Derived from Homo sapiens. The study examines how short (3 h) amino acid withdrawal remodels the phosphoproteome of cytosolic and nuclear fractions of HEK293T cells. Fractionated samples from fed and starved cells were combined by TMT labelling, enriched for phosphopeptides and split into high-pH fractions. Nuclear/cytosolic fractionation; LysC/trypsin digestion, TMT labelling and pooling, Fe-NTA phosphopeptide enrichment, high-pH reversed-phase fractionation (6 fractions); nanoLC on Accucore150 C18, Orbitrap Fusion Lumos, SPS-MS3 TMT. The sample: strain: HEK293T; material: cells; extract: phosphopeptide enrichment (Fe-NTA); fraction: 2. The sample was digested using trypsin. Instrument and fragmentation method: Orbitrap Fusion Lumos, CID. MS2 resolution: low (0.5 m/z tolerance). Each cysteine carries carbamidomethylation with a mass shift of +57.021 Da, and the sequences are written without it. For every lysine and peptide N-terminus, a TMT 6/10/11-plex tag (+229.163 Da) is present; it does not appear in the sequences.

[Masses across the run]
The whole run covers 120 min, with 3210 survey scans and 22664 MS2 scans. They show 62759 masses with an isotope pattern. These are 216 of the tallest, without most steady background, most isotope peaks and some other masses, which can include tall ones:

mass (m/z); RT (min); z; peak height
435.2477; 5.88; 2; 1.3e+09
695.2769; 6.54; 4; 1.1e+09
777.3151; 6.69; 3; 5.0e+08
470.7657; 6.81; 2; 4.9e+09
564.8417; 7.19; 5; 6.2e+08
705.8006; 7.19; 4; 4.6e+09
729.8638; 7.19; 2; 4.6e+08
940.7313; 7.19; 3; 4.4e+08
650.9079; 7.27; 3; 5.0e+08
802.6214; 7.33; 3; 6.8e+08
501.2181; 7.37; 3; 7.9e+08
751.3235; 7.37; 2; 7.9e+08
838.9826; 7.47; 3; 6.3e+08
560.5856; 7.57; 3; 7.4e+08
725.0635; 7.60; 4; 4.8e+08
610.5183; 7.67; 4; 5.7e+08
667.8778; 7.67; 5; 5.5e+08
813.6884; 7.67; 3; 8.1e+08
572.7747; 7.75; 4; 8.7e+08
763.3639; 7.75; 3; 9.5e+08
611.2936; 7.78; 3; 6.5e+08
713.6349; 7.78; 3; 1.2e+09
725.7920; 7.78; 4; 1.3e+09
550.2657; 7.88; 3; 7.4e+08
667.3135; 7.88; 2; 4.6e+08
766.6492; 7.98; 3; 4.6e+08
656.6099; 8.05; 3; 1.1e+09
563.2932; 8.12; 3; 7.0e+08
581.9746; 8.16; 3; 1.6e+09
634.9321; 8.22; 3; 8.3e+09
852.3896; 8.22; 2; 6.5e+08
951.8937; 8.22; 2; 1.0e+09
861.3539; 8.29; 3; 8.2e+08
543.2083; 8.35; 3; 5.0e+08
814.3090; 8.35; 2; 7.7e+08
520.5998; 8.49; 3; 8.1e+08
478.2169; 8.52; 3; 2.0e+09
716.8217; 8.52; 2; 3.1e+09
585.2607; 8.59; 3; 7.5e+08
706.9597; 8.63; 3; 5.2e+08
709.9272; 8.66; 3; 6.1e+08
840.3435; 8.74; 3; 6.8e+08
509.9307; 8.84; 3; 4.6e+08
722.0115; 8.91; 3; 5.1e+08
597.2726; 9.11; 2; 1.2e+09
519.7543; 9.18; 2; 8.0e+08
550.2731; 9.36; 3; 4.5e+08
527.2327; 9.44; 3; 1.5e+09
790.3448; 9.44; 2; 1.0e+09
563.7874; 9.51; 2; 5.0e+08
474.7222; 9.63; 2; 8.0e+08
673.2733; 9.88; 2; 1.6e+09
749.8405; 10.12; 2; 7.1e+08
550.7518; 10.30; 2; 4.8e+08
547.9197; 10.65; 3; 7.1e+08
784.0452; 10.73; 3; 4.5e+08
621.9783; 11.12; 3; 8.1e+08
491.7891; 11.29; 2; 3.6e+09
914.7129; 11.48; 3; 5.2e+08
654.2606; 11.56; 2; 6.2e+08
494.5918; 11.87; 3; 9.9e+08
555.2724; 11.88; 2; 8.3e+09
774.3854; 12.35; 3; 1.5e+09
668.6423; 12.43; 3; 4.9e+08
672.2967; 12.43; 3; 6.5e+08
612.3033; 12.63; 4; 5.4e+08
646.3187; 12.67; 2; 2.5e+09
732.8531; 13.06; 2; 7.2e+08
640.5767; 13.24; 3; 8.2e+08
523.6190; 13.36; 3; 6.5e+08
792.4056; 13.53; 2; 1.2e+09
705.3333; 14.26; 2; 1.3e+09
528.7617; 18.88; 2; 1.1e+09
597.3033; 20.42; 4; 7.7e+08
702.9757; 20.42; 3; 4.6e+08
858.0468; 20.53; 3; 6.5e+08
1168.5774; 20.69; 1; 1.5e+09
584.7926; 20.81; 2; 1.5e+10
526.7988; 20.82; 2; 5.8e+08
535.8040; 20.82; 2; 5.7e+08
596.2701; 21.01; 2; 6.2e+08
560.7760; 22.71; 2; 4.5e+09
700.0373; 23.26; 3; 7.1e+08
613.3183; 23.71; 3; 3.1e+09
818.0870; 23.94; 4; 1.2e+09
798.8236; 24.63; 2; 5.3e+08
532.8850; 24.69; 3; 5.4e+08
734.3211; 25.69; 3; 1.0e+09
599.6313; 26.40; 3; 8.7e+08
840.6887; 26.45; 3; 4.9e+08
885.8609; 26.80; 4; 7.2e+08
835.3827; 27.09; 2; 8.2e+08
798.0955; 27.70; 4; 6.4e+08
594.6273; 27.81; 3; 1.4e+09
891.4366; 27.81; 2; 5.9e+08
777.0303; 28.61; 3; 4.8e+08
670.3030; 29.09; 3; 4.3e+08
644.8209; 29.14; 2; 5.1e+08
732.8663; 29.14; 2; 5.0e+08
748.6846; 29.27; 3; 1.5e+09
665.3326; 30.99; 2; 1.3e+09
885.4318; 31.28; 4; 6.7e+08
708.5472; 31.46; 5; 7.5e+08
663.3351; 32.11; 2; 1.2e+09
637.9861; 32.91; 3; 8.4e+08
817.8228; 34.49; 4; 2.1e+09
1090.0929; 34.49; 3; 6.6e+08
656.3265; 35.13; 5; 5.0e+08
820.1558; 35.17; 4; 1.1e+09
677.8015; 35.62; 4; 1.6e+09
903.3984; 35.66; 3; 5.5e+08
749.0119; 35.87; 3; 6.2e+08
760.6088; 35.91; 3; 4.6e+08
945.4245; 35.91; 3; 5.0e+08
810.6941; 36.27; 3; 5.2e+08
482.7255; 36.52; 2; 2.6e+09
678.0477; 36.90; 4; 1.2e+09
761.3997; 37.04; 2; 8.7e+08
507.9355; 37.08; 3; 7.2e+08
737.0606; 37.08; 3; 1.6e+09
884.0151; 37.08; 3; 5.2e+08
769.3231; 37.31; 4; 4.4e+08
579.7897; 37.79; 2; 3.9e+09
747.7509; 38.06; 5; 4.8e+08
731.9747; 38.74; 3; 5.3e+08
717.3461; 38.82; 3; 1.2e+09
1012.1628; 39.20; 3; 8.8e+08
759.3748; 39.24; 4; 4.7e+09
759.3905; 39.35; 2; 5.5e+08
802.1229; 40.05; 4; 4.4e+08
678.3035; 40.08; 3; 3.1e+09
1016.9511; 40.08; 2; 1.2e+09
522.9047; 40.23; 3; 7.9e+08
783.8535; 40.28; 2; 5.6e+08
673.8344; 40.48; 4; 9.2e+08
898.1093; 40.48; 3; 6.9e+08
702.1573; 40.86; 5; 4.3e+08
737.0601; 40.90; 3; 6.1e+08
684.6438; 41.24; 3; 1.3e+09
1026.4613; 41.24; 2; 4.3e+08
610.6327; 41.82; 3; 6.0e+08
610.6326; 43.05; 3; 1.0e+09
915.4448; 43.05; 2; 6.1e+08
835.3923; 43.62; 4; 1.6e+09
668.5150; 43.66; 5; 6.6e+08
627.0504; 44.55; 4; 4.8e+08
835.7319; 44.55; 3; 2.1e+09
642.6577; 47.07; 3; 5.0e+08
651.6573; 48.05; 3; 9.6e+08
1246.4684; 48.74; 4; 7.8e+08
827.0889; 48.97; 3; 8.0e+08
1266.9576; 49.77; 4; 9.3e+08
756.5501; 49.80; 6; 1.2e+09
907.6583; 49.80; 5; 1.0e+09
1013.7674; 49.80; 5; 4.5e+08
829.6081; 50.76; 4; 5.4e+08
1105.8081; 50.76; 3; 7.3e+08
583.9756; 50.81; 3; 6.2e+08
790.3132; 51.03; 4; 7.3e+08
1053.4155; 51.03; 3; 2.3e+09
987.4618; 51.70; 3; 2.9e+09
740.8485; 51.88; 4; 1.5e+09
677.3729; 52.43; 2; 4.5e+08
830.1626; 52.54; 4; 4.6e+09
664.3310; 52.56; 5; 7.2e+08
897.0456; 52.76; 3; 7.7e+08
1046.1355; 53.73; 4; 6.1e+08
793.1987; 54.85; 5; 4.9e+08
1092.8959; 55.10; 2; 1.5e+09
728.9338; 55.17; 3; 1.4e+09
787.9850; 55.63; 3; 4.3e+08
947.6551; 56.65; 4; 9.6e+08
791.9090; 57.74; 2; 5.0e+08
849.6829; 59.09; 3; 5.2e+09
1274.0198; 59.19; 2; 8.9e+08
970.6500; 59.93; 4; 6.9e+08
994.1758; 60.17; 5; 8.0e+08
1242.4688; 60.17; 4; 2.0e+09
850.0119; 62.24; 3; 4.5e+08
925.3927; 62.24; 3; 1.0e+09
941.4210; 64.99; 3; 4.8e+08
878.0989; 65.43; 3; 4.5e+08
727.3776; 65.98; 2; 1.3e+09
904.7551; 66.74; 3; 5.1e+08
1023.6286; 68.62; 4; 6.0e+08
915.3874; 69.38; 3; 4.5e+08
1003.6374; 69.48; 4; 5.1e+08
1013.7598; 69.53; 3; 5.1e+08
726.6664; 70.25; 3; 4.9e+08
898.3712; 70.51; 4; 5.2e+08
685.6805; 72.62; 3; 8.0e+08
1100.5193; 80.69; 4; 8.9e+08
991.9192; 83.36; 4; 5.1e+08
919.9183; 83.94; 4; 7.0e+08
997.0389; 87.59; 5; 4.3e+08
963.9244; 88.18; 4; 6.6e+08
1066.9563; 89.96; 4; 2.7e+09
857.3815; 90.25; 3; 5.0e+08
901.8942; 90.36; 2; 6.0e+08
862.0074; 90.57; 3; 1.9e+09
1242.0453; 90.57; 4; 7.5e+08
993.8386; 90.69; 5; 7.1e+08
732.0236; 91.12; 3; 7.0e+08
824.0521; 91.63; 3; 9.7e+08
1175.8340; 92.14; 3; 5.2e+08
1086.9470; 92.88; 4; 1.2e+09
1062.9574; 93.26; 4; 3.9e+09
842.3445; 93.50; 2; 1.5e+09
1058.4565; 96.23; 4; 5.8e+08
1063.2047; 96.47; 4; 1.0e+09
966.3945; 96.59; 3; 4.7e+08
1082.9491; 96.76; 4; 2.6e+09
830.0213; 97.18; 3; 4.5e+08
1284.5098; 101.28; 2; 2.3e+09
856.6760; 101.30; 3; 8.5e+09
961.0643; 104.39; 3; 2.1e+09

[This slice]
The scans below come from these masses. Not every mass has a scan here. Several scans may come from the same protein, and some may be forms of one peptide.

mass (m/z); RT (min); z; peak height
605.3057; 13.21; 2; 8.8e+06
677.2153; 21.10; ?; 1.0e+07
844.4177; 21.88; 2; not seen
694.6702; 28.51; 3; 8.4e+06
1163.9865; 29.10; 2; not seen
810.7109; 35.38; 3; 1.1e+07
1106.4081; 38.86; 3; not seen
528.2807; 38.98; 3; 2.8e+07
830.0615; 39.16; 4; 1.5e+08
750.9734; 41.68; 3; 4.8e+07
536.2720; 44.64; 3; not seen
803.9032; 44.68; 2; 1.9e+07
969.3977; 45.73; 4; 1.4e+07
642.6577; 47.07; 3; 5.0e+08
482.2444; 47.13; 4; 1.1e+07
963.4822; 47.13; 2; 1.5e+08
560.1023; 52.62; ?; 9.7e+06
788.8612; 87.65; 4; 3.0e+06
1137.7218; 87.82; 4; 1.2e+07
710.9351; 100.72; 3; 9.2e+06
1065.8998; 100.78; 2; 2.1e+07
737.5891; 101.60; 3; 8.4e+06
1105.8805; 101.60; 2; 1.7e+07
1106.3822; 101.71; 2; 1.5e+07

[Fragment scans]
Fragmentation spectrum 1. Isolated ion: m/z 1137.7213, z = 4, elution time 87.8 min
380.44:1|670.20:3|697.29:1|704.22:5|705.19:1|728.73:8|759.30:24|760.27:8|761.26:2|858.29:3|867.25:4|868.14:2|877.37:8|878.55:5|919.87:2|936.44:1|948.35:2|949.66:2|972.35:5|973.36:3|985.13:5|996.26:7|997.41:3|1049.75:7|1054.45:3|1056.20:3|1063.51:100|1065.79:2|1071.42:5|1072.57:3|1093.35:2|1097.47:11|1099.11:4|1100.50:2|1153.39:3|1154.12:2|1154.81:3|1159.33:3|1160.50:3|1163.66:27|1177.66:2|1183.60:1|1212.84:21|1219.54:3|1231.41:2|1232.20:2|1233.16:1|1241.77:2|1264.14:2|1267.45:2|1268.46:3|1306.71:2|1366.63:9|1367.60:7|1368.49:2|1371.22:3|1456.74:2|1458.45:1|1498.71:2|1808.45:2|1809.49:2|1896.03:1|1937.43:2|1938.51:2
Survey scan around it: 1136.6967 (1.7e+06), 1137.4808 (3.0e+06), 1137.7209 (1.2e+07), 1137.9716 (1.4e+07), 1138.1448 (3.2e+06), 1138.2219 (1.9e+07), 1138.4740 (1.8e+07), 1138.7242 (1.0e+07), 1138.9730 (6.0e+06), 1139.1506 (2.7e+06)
ID: DETEYEYS(+79.97)GS(+79.97)EEEEEEVPEQEGEPSSIVNVPGESTLR
Match confidence: 0.75
Also possible: none
Peak assignments: 1063.51 y20 2+ | 1163.66 b17-H3PO4 2+ | 759.30 y7 | 1212.84 b17 2+ | 760.27 y7 M+1 | 996.26 b6 | 1071.42 y10 | 972.35 y9 | 704.22 b4 | 867.25 b5 | 1072.57 y10 M+1 | 997.41 b6 M+1 | 1159.33 b7 | 973.36 y9 M+1 | 858.29 y8 | 1808.45 b12 | 868.14 b5 M+1 | 705.19 b4 M+1

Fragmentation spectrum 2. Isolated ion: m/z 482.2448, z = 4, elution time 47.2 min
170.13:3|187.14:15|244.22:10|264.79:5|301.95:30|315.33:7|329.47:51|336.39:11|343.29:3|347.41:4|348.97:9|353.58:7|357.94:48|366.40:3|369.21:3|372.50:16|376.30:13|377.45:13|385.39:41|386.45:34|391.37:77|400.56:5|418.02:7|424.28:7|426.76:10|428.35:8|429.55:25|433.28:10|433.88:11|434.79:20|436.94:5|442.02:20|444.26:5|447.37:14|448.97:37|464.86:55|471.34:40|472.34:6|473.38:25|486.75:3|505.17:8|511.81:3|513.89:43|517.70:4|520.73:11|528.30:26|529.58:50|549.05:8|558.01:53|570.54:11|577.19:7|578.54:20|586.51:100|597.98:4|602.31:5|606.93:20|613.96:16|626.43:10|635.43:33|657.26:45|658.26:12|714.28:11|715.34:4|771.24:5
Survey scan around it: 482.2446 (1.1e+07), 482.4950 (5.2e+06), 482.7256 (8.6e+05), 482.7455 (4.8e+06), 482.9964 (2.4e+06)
ID: LGAGEGGEASVS(+79.97)PEK
Match confidence: 0.95
Also possible: none
Peak assignments: 586.51 y10-H3PO4 2+ | 464.86 y7-H3PO4 2+ | 558.01 y9-H3PO4 2+ | 529.58 b10 2+ or y8-H3PO4 2+ | 657.26 b5 | 513.89 y7 2+ | 471.34 b3 | 635.43 y10 2+ | 301.95 y3 2+ | 528.30 b4 | 578.54 y8 2+ | 434.79 y5 2+ | 606.93 y9 2+ | 613.96 b12-H3PO4 2+ | 376.30 y1 | 658.26 b5 M+1 | 520.73 b10-H2O 2+ | 714.28 b6 | 336.39 y4-H3PO4 2+ | 626.43 y10-H2O 2+ | 505.17 y2 | 315.33 a1 | 472.34 b3 M+1 | 602.31 y3 | 771.24 b7 | 715.34 b6 M+1 | 343.29 b1

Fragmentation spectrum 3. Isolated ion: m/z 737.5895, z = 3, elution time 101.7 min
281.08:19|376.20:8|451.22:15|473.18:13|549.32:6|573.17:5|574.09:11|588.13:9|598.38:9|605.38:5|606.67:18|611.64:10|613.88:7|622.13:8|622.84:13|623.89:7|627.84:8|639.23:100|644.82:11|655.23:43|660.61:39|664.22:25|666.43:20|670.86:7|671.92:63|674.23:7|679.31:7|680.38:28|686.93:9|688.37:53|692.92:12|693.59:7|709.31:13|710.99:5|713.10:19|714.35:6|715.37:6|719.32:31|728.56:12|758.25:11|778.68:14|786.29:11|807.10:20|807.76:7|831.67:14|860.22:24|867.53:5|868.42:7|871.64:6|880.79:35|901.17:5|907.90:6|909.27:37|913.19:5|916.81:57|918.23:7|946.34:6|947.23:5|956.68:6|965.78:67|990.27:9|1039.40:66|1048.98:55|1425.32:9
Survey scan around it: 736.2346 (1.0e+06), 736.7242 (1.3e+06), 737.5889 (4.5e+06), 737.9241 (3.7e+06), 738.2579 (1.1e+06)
ID: EES(+79.97)EES(+79.97)DDDMGFGLFD
Match confidence: 0.90
Also possible: none
Peak assignments: 965.78 b14 2+ | 1039.40 b15 2+ | 916.81 b14-H3PO4 2+ | 655.23 y6 or b3 | 909.27 b13 2+ | 880.79 b12 2+ | 664.22 b9-H3PO4 2+ | 860.22 b13-H3PO4 2+ | 807.10 b11 2+ | 281.08 y2 | 713.10 b9 2+ | 606.67 b8-H3PO4 2+ | 451.22 y4 | 778.68 b10 2+ | 831.67 b12-H3PO4 2+ | 758.25 b11-H3PO4 2+ | 786.29 y7 | 1425.32 b9 | 990.27 b15-H3PO4 2+ | 598.38 y5 | 376.20 y3-H2O | 913.19 b5

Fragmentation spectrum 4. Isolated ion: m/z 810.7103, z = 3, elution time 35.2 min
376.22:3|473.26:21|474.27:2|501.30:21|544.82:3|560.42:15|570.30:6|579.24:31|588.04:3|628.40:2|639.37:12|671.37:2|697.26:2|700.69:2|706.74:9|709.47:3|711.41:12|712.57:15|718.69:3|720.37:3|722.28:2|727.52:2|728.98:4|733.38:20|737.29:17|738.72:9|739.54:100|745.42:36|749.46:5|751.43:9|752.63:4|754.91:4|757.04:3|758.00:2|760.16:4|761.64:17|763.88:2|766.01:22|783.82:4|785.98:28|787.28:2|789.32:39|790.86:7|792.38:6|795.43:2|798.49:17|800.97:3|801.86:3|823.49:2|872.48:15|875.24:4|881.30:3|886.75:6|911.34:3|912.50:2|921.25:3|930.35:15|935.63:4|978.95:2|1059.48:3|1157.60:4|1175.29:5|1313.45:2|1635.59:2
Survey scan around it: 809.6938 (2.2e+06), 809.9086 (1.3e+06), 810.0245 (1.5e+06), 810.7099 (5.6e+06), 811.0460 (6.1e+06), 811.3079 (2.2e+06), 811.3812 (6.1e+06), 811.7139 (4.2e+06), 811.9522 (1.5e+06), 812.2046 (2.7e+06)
ID: no peptide assigned

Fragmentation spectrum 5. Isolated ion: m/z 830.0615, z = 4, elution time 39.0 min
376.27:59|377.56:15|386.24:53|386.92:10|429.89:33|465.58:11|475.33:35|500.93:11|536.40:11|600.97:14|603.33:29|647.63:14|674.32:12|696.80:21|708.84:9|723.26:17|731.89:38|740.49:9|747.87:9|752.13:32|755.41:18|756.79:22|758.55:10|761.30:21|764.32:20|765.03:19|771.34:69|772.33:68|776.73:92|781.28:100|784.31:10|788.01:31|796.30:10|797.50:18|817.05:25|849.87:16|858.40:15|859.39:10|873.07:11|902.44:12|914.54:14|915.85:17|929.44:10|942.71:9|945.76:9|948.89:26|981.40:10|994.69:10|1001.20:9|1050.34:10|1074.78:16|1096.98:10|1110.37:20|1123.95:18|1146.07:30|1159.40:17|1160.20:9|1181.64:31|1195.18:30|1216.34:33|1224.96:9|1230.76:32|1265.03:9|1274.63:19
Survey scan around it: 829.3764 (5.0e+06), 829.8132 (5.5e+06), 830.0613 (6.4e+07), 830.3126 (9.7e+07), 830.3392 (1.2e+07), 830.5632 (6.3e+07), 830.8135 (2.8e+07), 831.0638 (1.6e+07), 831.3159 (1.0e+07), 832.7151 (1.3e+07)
ID: QEDS(+79.97)ES(+79.97)S(+79.97)EEES(+79.97)DSEEAAASPAQVK
Match confidence: 0.75
Also possible: QEDS(+79.97)ES(+79.97)S(+79.97)EEESDS(+79.97)EEAAASPAQVK [0.15]
The site of the modification is ambiguous.
Peak assignments (top candidate): 771.34 y5 | 376.27 y1 | 386.24 y5 2+ | 475.33 y2 | 429.89 y6 2+ | 1230.76 b18 2+ | 1181.64 b18-H3PO4 2+ | 1146.07 b17-H3PO4 2+ | 1195.18 b17 2+ | 603.33 y3 | 1110.37 b16-H3PO4 2+ | 1123.95 b15 2+ | 1159.40 b16 2+ | 1074.78 b15-H3PO4 2+ | 849.87 y14 2+ | 858.40 y6 | 600.97 y10 2+ | 914.54 y15 2+ | 674.32 y4 | 902.44 b12-H3PO4 2+ | 536.40 y9 2+ | 500.93 y8 2+ | 994.69 b13 2+ or y17-H3PO4 2+ | 859.39 y6 M+1 | 1050.34 b14-H2O 2+ | 929.44 y7 | 945.76 b13-H3PO4 2+ | 708.84 y12 2+ | 1265.03 b19-H2O 2+ | 1224.96 b19-H3PO4 2+

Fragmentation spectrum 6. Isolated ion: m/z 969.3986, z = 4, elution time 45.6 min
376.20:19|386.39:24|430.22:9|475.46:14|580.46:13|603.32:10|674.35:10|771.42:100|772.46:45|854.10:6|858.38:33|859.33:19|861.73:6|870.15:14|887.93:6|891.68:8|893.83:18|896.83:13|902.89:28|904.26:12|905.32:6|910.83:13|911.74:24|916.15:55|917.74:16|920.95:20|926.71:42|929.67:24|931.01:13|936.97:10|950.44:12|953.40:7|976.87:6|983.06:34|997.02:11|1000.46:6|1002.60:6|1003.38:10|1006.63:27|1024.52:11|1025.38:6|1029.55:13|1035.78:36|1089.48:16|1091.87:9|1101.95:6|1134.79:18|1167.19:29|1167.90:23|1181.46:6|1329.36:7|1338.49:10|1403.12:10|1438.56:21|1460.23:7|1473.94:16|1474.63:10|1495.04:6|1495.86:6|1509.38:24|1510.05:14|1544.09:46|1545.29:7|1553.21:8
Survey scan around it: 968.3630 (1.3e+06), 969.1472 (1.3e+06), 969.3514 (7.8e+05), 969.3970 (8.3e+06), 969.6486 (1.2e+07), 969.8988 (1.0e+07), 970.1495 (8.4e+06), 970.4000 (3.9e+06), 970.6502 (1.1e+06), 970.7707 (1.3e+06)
ID: AEKQEDS(+79.97)ES(+79.97)S(+79.97)EEESDS(+79.97)EEAAASPAQVK
Match confidence: 0.35
Also possible: AEKQEDS(+79.97)ES(+79.97)S(+79.97)EEES(+79.97)DSEEAAASPAQVK [0.35]; AEKQEDSES(+79.97)S(+79.97)EEES(+79.97)DS(+79.97)EEAAASPAQVK [0.10]; AEKQEDS(+79.97)ESS(+79.97)EEES(+79.97)DS(+79.97)EEAAASPAQVK [0.05]
The site of the modification is ambiguous.
Peak assignments (top candidate): 771.42 y5 | 772.46 y5 M+1 | 858.38 y6 | 386.39 y5 2+ | 929.67 y7 | 1509.38 b21 2+ | 859.33 y6 M+1 | 376.20 y1 | 1473.94 b20 2+ | 475.46 y2 | 580.46 b6 2+ | 910.83 b11-H3PO4 2+ | 1024.52 b12 2+ | 674.35 y4 | 603.32 y3 | 430.22 b2 | 1460.23 b21-H3PO4 2+ | 1000.46 y8

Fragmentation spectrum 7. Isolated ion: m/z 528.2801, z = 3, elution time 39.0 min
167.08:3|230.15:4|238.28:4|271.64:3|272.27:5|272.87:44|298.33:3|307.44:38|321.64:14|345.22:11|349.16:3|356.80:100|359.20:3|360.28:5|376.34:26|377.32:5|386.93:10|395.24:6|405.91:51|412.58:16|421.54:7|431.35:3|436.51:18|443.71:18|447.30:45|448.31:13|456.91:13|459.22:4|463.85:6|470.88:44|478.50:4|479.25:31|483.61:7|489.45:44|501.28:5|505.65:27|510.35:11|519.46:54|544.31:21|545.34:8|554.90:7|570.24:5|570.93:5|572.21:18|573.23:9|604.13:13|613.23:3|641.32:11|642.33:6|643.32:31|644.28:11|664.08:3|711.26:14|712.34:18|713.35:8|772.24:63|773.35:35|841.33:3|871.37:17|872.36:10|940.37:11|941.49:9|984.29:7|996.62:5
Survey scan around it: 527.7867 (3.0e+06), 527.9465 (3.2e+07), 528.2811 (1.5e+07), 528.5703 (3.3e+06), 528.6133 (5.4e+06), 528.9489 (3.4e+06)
ID: QEGPATQVS(+79.97)K
Match confidence: 0.95
Also possible: none
Peak assignments: 356.80 b5 2+ | 376.34 y1 | 544.31 b3 or y3-H3PO4 | 436.51 y5 2+ | 712.34 b5 | 871.37 y5 | 321.64 y3 2+ or b4 2+ | 641.32 b4 | 872.36 y5 M+1 | 713.35 b5 M+1 | 272.27 y2 2+ | 377.32 y1 M+1 | 459.22 a2 | 359.20 y1-NH3

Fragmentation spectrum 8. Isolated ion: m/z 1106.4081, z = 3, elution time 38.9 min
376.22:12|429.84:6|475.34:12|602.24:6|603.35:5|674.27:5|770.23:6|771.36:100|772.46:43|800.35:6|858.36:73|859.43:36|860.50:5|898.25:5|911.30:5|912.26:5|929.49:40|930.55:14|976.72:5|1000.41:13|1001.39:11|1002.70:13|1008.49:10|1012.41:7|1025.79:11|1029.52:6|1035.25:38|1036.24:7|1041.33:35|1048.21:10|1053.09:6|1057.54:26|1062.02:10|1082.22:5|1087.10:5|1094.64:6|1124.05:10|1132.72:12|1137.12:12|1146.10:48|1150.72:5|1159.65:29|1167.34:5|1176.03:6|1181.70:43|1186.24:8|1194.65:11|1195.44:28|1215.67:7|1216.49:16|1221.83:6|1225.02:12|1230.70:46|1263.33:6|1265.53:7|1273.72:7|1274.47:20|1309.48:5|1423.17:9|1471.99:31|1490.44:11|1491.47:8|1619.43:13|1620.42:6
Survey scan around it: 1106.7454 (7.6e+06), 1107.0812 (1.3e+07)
ID: QEDS(+79.97)ES(+79.97)S(+79.97)EEESDS(+79.97)EEAAASPAQVK
Match confidence: 0.45
Also possible: QEDS(+79.97)ES(+79.97)S(+79.97)EEES(+79.97)DSEEAAASPAQVK [0.30]; QEDS(+79.97)ES(+79.97)SEEES(+79.97)DS(+79.97)EEAAASPAQVK [0.10]; QEDS(+79.97)ESS(+79.97)EEES(+79.97)DS(+79.97)EEAAASPAQVK [0.05]
The site of the modification is ambiguous.
Peak assignments (top candidate): 771.36 y5 | 858.36 y6 | 1146.10 b17-H3PO4 2+ | 1230.70 b18 2+ | 1181.70 b18-H3PO4 2+ | 772.46 y5 M+1 | 929.49 y7 | 859.43 y6 M+1 | 1159.65 b16 2+ | 930.55 y7 M+1 | 1000.41 y8 | 1619.43 b10 | 1225.02 b19-H3PO4 2+ | 475.34 y2 | 376.22 y1 | 1194.65 b17 2+ | 1490.44 b9 | 1048.21 b6-NH3 | 1124.05 b15 2+ | 1491.47 b9 M+1 | 1263.33 b8-H3PO4 | 602.24 b3 | 800.35 b5-H3PO4 | 429.84 y6 2+ | 1620.42 b10 M+1 | 674.27 y4 | 898.25 b5

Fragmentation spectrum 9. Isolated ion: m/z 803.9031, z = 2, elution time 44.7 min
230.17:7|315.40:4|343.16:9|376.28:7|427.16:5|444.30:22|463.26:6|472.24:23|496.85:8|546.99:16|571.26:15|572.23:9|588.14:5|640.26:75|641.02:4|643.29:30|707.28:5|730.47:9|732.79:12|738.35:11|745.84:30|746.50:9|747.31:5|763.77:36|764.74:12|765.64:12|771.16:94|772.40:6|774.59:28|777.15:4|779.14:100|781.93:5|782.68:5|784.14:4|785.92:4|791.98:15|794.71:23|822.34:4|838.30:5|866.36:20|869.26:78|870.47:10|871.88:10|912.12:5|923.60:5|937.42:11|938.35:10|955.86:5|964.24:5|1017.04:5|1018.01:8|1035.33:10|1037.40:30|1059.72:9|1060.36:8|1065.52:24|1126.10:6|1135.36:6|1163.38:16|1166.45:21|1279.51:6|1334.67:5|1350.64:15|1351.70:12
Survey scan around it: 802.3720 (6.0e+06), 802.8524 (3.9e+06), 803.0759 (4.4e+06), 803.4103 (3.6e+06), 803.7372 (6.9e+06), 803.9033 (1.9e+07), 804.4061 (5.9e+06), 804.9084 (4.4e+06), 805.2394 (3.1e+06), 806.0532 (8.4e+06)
ID: LEVS(+79.97)PEAQPTAR
Match confidence: 0.99
Also possible: none
Peak assignments: 869.26 y8 | 640.26 b4-H3PO4 | 1037.40 y10-H3PO4 | 643.29 y6 | 1065.52 b8-H3PO4 | 472.24 b2 | 794.71 precursor-H2O 2+ | 444.30 y4 or a2 | 1166.45 y11-H3PO4 | 866.36 b6-H3PO4 | 1163.38 b8 | 571.26 b3 | 738.35 b4 | 937.42 b7-H3PO4 | 1035.33 b7 | 343.16 b1 | 572.23 y5 | 427.16 y4-NH3 | 1334.67 b11-H3PO4

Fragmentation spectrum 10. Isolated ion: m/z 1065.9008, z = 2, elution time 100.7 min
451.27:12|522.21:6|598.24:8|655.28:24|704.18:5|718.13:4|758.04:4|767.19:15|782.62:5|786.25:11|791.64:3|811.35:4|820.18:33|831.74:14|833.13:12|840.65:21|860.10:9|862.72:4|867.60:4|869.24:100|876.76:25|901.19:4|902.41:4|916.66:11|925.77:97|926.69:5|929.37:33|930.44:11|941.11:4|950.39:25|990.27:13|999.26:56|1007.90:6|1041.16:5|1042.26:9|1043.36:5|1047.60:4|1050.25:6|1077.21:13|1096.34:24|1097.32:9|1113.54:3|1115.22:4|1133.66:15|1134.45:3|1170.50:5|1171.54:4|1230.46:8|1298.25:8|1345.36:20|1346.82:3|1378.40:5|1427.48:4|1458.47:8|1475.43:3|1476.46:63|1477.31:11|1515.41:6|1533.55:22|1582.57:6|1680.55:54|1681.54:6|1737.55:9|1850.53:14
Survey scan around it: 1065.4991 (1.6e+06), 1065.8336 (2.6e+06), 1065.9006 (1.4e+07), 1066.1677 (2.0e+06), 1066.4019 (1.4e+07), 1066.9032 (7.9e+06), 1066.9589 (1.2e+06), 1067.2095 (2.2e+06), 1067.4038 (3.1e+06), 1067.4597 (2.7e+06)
Compared with scan 3, this peptide measures about 79.96 Da lighter. Recurring here: that scan's y4, y5 and y7. Shifted by that mass: scan 3's b5 to 833.13, b9 to 1345.36.
ID: EESEES(+79.97)DDDMGFGLFD
Match confidence: 0.99
Also possible: none
Peak assignments: 1476.46 b10 | 1680.55 b12 | 655.28 y6 | 1533.55 b11 | 1345.36 b9 | 1850.53 b14 | 833.13 b5 | 451.27 y4 | 786.25 y7 | 1477.31 b10 M+1 | 1737.55 b13 | 598.24 y5 | 1458.47 y13-H3PO4 or b10-H2O | 1298.25 y11 | 1230.46 b8 | 1515.41 b11-H2O | 1582.57 b12-H3PO4 | 1681.54 b12 M+1 | 1378.40 b10-H3PO4 | 704.18 b4 | 901.19 y8 | 902.41 b6-H3PO4 | 1427.48 y12 | 1115.22 b7 | 1113.54 y10-H2O

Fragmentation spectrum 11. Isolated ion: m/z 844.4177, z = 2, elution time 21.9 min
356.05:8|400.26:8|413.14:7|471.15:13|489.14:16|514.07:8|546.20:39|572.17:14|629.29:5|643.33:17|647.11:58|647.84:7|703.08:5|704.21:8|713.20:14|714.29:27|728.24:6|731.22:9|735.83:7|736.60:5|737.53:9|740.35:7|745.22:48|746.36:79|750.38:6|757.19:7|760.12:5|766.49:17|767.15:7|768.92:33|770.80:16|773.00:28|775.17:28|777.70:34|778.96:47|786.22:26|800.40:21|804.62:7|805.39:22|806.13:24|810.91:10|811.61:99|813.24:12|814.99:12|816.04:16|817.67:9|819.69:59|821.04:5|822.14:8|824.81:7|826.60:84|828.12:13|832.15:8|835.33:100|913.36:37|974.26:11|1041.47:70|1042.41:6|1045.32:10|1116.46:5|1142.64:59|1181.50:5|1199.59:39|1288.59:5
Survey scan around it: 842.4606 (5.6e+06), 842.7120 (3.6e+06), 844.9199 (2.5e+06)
ID: AVATAAQAQTGPEED
Match confidence: 0.99
Also possible: none
Peak assignments: 835.33 precursor-H2O 2+ | 1041.47 b9 | 1142.64 b10 | 647.11 y6 | 546.20 y5 | 1199.59 b11 | 913.36 b8 | 775.17 y7 | 714.29 b6 | 643.33 b5 | 489.14 y4 | 572.17 b4 | 471.15 b3 | 974.26 y9 | 1045.32 y10 | 400.26 b2 | 757.19 y7-H2O | 1042.41 b9 M+1 | 1288.59 y13 | 1181.50 b11-H2O | 1116.46 y11

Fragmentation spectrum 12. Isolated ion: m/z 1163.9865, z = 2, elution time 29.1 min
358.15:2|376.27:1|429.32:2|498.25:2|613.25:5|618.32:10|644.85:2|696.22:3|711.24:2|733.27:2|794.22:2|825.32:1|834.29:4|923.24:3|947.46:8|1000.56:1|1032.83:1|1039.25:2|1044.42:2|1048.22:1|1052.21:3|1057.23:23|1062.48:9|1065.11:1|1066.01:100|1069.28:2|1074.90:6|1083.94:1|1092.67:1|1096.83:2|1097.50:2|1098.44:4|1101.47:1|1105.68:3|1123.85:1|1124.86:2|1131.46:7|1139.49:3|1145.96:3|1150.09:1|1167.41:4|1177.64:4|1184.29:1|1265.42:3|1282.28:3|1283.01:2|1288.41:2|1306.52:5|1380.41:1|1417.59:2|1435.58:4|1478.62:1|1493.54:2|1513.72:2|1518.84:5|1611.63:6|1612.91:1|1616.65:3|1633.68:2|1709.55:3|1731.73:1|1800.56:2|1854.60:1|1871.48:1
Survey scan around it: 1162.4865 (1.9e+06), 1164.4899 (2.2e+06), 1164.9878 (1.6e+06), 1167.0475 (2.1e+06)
ID: QAS(+79.97)DT(+79.97)EEDDITDNQK
Match confidence: 0.99
Also possible: none
Peak assignments: 618.32 y3 | 1062.48 y7 | 947.46 y6 | 1611.63 b12-H3PO4 | 613.25 b4-H3PO4 | 1518.84 y11-H3PO4 | 1306.52 y9 | 1435.58 y10 | 834.29 y5 | 1177.64 y8 | 1167.41 b8-H3PO4 | 1052.21 b7-H3PO4 | 1616.65 y11 | 923.24 b6-H3PO4 | 1282.28 b9-H3PO4 | 1265.42 b8 | 1709.55 b12 | 711.24 b4 | 1417.59 y10-H2O | 794.22 b5-H3PO4 | 644.85 y9-H2O 2+ | 429.32 b2 | 733.27 y4 | 498.25 b3-H3PO4 | 1633.68 y12-H3PO4 | 1380.41 b9

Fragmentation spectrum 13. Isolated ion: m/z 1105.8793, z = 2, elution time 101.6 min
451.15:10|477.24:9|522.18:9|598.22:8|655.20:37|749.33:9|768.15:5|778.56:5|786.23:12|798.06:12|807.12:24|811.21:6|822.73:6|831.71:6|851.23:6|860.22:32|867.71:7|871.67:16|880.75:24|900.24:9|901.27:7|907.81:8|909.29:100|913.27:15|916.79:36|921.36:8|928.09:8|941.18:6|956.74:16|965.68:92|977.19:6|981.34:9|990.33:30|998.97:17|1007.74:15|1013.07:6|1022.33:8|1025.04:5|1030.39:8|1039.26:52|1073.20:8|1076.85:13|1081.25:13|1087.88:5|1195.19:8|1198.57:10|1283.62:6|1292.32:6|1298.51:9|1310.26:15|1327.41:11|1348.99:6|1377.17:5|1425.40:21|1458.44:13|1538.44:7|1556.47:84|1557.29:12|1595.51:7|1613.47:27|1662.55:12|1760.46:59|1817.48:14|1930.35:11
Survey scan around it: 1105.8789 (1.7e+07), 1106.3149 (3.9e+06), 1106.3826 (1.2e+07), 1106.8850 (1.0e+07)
Same neutral mass as scan 3, in a different charge state and at about the same time. Recurring here: that scan's b5, b9, y4, y5 and y7.
ID: EES(+79.97)EES(+79.97)DDDMGFGLFD
Match confidence: 0.99
Also possible: none
Peak assignments: 1556.47 y13 | 1760.46 b12 | 655.20 y6 or b3 | 916.79 b14-H3PO4 2+ | 860.22 b13-H3PO4 2+ | 1613.47 b11 | 1425.40 b9 | 913.27 b5 | 1310.26 b8 | 1817.48 b13 | 1458.44 b10-H3PO4 or y13-H3PO4 | 786.23 y7 | 1662.55 b12-H3PO4 | 1557.29 y13 M+1 | 1327.41 b9-H3PO4 | 451.15 y4 | 1298.51 y11 | 1195.19 b7 | 598.22 y5 | 1595.51 b11-H2O | 1292.32 b8-H2O | 768.15 y7-H2O

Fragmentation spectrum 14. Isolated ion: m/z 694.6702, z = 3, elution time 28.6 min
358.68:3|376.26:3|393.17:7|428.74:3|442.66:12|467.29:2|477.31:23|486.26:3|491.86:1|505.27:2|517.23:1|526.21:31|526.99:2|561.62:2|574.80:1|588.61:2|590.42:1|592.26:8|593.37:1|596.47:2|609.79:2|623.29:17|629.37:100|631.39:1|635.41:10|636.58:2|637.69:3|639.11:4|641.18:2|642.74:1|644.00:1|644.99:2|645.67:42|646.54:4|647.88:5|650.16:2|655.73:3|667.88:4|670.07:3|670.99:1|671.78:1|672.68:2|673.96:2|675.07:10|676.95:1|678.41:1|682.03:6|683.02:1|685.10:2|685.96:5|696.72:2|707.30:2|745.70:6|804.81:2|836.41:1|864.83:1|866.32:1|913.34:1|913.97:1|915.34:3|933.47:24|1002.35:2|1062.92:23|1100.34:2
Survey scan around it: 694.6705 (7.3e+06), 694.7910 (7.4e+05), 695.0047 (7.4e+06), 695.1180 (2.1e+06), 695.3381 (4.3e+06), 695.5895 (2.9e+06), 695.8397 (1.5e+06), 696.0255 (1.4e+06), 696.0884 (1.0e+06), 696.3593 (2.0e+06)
ID: KES(+79.97)VS(+79.97)PEDSEK
Match confidence: 0.99
Also possible: none
Peak assignments: 526.21 b5-H3PO4 2+ | 933.47 y6 | 442.66 b4-H3PO4 2+ or b3 2+ | 675.07 y9-H2O 2+ or y9-NH3 2+ | 592.26 y3 | 393.17 b3-H3PO4 2+ | 358.68 b2 2+ | 376.26 y1 | 707.30 y4 | 1100.34 y7 | 593.37 y3 M+1

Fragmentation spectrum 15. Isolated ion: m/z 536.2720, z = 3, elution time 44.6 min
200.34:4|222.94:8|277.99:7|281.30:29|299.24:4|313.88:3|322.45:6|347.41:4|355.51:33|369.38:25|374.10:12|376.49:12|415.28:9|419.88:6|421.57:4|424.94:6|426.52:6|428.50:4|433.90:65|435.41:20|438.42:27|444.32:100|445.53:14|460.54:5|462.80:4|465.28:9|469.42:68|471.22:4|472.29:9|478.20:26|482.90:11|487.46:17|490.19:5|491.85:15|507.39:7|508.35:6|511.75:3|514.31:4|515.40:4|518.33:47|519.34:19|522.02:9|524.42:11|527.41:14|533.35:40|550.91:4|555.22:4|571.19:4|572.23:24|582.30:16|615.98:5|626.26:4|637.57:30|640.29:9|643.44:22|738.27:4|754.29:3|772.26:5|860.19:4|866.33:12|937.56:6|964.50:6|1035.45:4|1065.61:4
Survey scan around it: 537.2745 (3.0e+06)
The same neutral mass as scan 9, in a different charge state and at about the same time. Recurring here: scan 9's b2, b4, b7, y5 and y6.
ID: LEVS(+79.97)PEAQPTAR
Match confidence: 0.99
Also possible: none
Peak assignments: 444.32 y4 | 469.42 b7-H3PO4 2+ | 433.90 b6-H3PO4 2+ | 518.33 b7 2+ | 533.35 b8-H3PO4 2+ | 572.23 y5 | 643.44 y6 | 435.41 y8 2+ | 582.30 b8 2+ or b9-H3PO4 2+ | 482.90 b6 2+ | 640.29 b4-H3PO4 | 472.29 b2 | 222.94 y4 2+ | 937.56 b7-H3PO4 | 322.45 y6 2+ | 964.50 b6 | 738.27 b4 | 1065.61 b8-H3PO4 | 347.41 y3 | 1035.45 b7

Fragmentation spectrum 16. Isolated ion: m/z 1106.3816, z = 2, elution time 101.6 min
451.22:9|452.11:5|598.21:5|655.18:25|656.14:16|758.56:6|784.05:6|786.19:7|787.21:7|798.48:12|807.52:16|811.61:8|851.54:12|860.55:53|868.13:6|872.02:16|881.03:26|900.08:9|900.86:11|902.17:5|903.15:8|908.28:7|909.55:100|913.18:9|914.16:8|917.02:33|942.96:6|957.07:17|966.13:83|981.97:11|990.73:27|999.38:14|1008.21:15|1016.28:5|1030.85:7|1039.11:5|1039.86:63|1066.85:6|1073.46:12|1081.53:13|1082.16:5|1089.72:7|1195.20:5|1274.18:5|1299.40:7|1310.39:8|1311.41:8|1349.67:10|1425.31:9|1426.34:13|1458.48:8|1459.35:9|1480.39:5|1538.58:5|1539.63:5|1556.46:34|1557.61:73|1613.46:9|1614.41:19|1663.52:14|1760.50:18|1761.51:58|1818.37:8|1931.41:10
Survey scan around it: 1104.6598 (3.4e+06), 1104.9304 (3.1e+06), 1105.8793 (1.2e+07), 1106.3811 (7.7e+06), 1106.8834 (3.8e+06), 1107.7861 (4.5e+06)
ID: EES(+79.97)EES(+79.97)DDDMGFGLFD isolated at M+1
Match confidence: 0.90
Also possible: none
Peak assignments: 1556.46 y13 | 917.02 b14-H3PO4 2+ | 655.18 b3 or y6 | 1760.50 b12 | 1613.46 b11 | 451.22 y4 | 913.18 b5 | 1425.31 b9 | 1311.41 b8 M+1 | 1310.39 b8 | 786.19 y7 | 598.21 y5 | 1016.28 y9 | 1195.20 b7

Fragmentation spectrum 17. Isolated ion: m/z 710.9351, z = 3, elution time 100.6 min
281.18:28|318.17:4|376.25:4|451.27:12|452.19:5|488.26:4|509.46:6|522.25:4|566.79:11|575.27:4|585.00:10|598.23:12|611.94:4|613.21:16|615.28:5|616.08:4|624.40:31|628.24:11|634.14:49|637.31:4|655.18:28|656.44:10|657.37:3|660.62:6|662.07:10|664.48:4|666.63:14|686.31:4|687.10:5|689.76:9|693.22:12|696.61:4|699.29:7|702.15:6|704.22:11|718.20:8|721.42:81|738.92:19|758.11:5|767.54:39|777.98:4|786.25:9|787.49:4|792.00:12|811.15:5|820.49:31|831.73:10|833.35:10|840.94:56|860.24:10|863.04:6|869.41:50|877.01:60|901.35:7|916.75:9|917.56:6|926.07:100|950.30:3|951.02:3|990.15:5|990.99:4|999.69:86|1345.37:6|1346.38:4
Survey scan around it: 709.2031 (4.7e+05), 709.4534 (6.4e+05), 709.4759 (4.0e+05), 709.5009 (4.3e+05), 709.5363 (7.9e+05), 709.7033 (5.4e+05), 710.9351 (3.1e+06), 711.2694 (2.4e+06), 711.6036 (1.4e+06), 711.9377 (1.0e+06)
Same neutral mass as scan 10, at another charge and at about the same time. Recurring here: that scan's b4, b5, b9, y4, y5, y6, y7 and y8.
ID: EESEES(+79.97)DDDMGFGLFD
Match confidence: 0.90
Also possible: none
Peak assignments: 926.07 b14 2+ | 999.69 b15 2+ | 877.01 b14-H3PO4 2+ | 840.94 b12 2+ | 869.41 b13 2+ | 767.54 b11 2+ | 624.40 b9-H3PO4 2+ | 820.49 b13-H3PO4 2+ | 655.18 y6 | 281.18 y2 | 738.92 b10 2+ | 598.23 y5 | 792.00 b12-H3PO4 2+ | 451.27 y4 | 566.79 b8-H3PO4 2+ | 704.22 b4 | 860.24 b13-H2O 2+ | 833.35 b5 | 831.73 b12-H2O 2+ | 689.76 b10-H3PO4 2+ | 786.25 y7 | 916.75 b14-H2O 2+ | 718.20 b11-H3PO4 2+ | 901.35 y8 | 1345.37 b9 | 452.19 y4 M+1 | 376.25 y3-H2O | 575.27 b3 | 488.26 b2 | 637.31 y6-H2O | 686.31 b4-H2O | 1346.38 b9 M+1 | 950.30 b15-H3PO4 2+

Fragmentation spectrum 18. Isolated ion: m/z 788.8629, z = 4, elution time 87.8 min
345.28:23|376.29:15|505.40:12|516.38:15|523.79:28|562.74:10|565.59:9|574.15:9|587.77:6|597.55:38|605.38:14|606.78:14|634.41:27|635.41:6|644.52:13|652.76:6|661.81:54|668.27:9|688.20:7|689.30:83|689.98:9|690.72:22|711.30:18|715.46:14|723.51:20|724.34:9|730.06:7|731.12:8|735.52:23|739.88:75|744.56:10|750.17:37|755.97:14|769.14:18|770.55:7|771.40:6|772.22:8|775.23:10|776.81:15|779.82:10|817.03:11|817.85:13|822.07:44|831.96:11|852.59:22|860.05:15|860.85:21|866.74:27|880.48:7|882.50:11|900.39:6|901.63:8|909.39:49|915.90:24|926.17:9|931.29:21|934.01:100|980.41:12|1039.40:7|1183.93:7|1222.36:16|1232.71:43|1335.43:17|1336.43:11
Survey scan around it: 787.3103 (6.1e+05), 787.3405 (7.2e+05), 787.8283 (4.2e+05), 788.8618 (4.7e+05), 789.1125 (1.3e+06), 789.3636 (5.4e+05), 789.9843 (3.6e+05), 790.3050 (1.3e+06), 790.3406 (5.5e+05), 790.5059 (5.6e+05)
ID: VIS(+79.97)DS(+79.97)ESDIGGS(+79.97)DVEFKPDTK
Match confidence: 0.35
Also possible: VISDS(+79.97)ES(+79.97)DIGGS(+79.97)DVEFKPDTK [0.35]; VIS(+79.97)DSES(+79.97)DIGGS(+79.97)DVEFKPDTK [0.25]
The site of the modification is ambiguous.
Peak assignments (top candidate): 689.30 y4 | 661.81 y7 2+ | 909.39 y12 2+ | 1232.71 b17 2+ | 597.55 y6 2+ | 523.79 y5 2+ | 866.74 b14-H3PO4 2+ or b13 2+ | 915.90 b14 2+ | 345.28 y4 2+ | 852.59 y10 2+ | 931.29 b15-H3PO4 2+ | 769.14 y9 2+ | 711.30 y8 2+ | 1335.43 b9 | 1222.36 b8 | 376.29 y1 | 606.78 y12 3+ | 644.52 y13 3+ | 980.41 b15 2+ | 1336.43 b9 M+1 | 831.96 y11-H3PO4 2+ | 1183.93 b17-H3PO4 2+ | 587.77 y11 3+ | 900.39 y12-H2O 2+

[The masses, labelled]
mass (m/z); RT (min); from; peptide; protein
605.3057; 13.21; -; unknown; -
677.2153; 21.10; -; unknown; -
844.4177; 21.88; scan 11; AVATAAQAQTGPEED; TCOF1
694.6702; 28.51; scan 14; KES(+79.97)VS(+79.97)PEDSEK; RFC1
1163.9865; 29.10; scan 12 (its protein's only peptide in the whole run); QAS(+79.97)DT(+79.97)EEDDITDNQK; UBN2 (rests on one peptide)
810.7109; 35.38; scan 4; unknown; -
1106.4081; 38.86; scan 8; QEDS(+79.97)ES(+79.97)S(+79.97)EEESDS(+79.97)EEAAASPAQVK (site uncertain); TCOF1
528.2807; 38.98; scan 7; QEGPATQVS(+79.97)K; TCOF1
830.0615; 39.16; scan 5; QEDS(+79.97)ES(+79.97)S(+79.97)EEES(+79.97)DSEEAAASPAQVK (site uncertain); TCOF1
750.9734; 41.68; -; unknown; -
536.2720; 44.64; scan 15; LEVS(+79.97)PEAQPTAR; RAB11FIP1
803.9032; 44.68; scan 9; LEVS(+79.97)PEAQPTAR; RAB11FIP1
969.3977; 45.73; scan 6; AEKQEDS(+79.97)ES(+79.97)S(+79.97)EEESDS(+79.97)EEAAASPAQVK (site uncertain); TCOF1
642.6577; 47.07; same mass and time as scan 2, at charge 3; LGAGEGGEASVS(+79.97)PEK; TCOF1
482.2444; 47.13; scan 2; LGAGEGGEASVS(+79.97)PEK; TCOF1
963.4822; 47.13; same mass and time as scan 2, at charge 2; LGAGEGGEASVS(+79.97)PEK; TCOF1
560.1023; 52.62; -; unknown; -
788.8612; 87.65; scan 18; VIS(+79.97)DS(+79.97)ESDIGGS(+79.97)DVEFKPDTK (site uncertain); MSH6
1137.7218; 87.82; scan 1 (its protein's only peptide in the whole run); DETEYEYS(+79.97)GS(+79.97)EEEEEEVPEQEGEPSSIVNVPGESTLR (uncertain); MAP4K4, if the peptide is right (rests on one peptide)
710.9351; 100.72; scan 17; EESEES(+79.97)DDDMGFGLFD; RPLP2 (or a close relative)
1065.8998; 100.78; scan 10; EESEES(+79.97)DDDMGFGLFD; RPLP2 (or a close relative)
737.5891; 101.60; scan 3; EES(+79.97)EES(+79.97)DDDMGFGLFD; RPLP2 (or a close relative)
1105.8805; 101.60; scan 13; EES(+79.97)EES(+79.97)DDDMGFGLFD; RPLP2 (or a close relative)
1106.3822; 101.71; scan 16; EES(+79.97)EES(+79.97)DDDMGFGLFD isolated at M+1; RPLP2 (or a close relative)

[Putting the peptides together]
- Scans 2, 5, 6, 7, 8 and 11: 5 peptides of Treacle protein (TCOF1, Q13428). These scans cover residues 756-782, 853-867, 1055-1064 and 1367-1381 of its 1488 residues.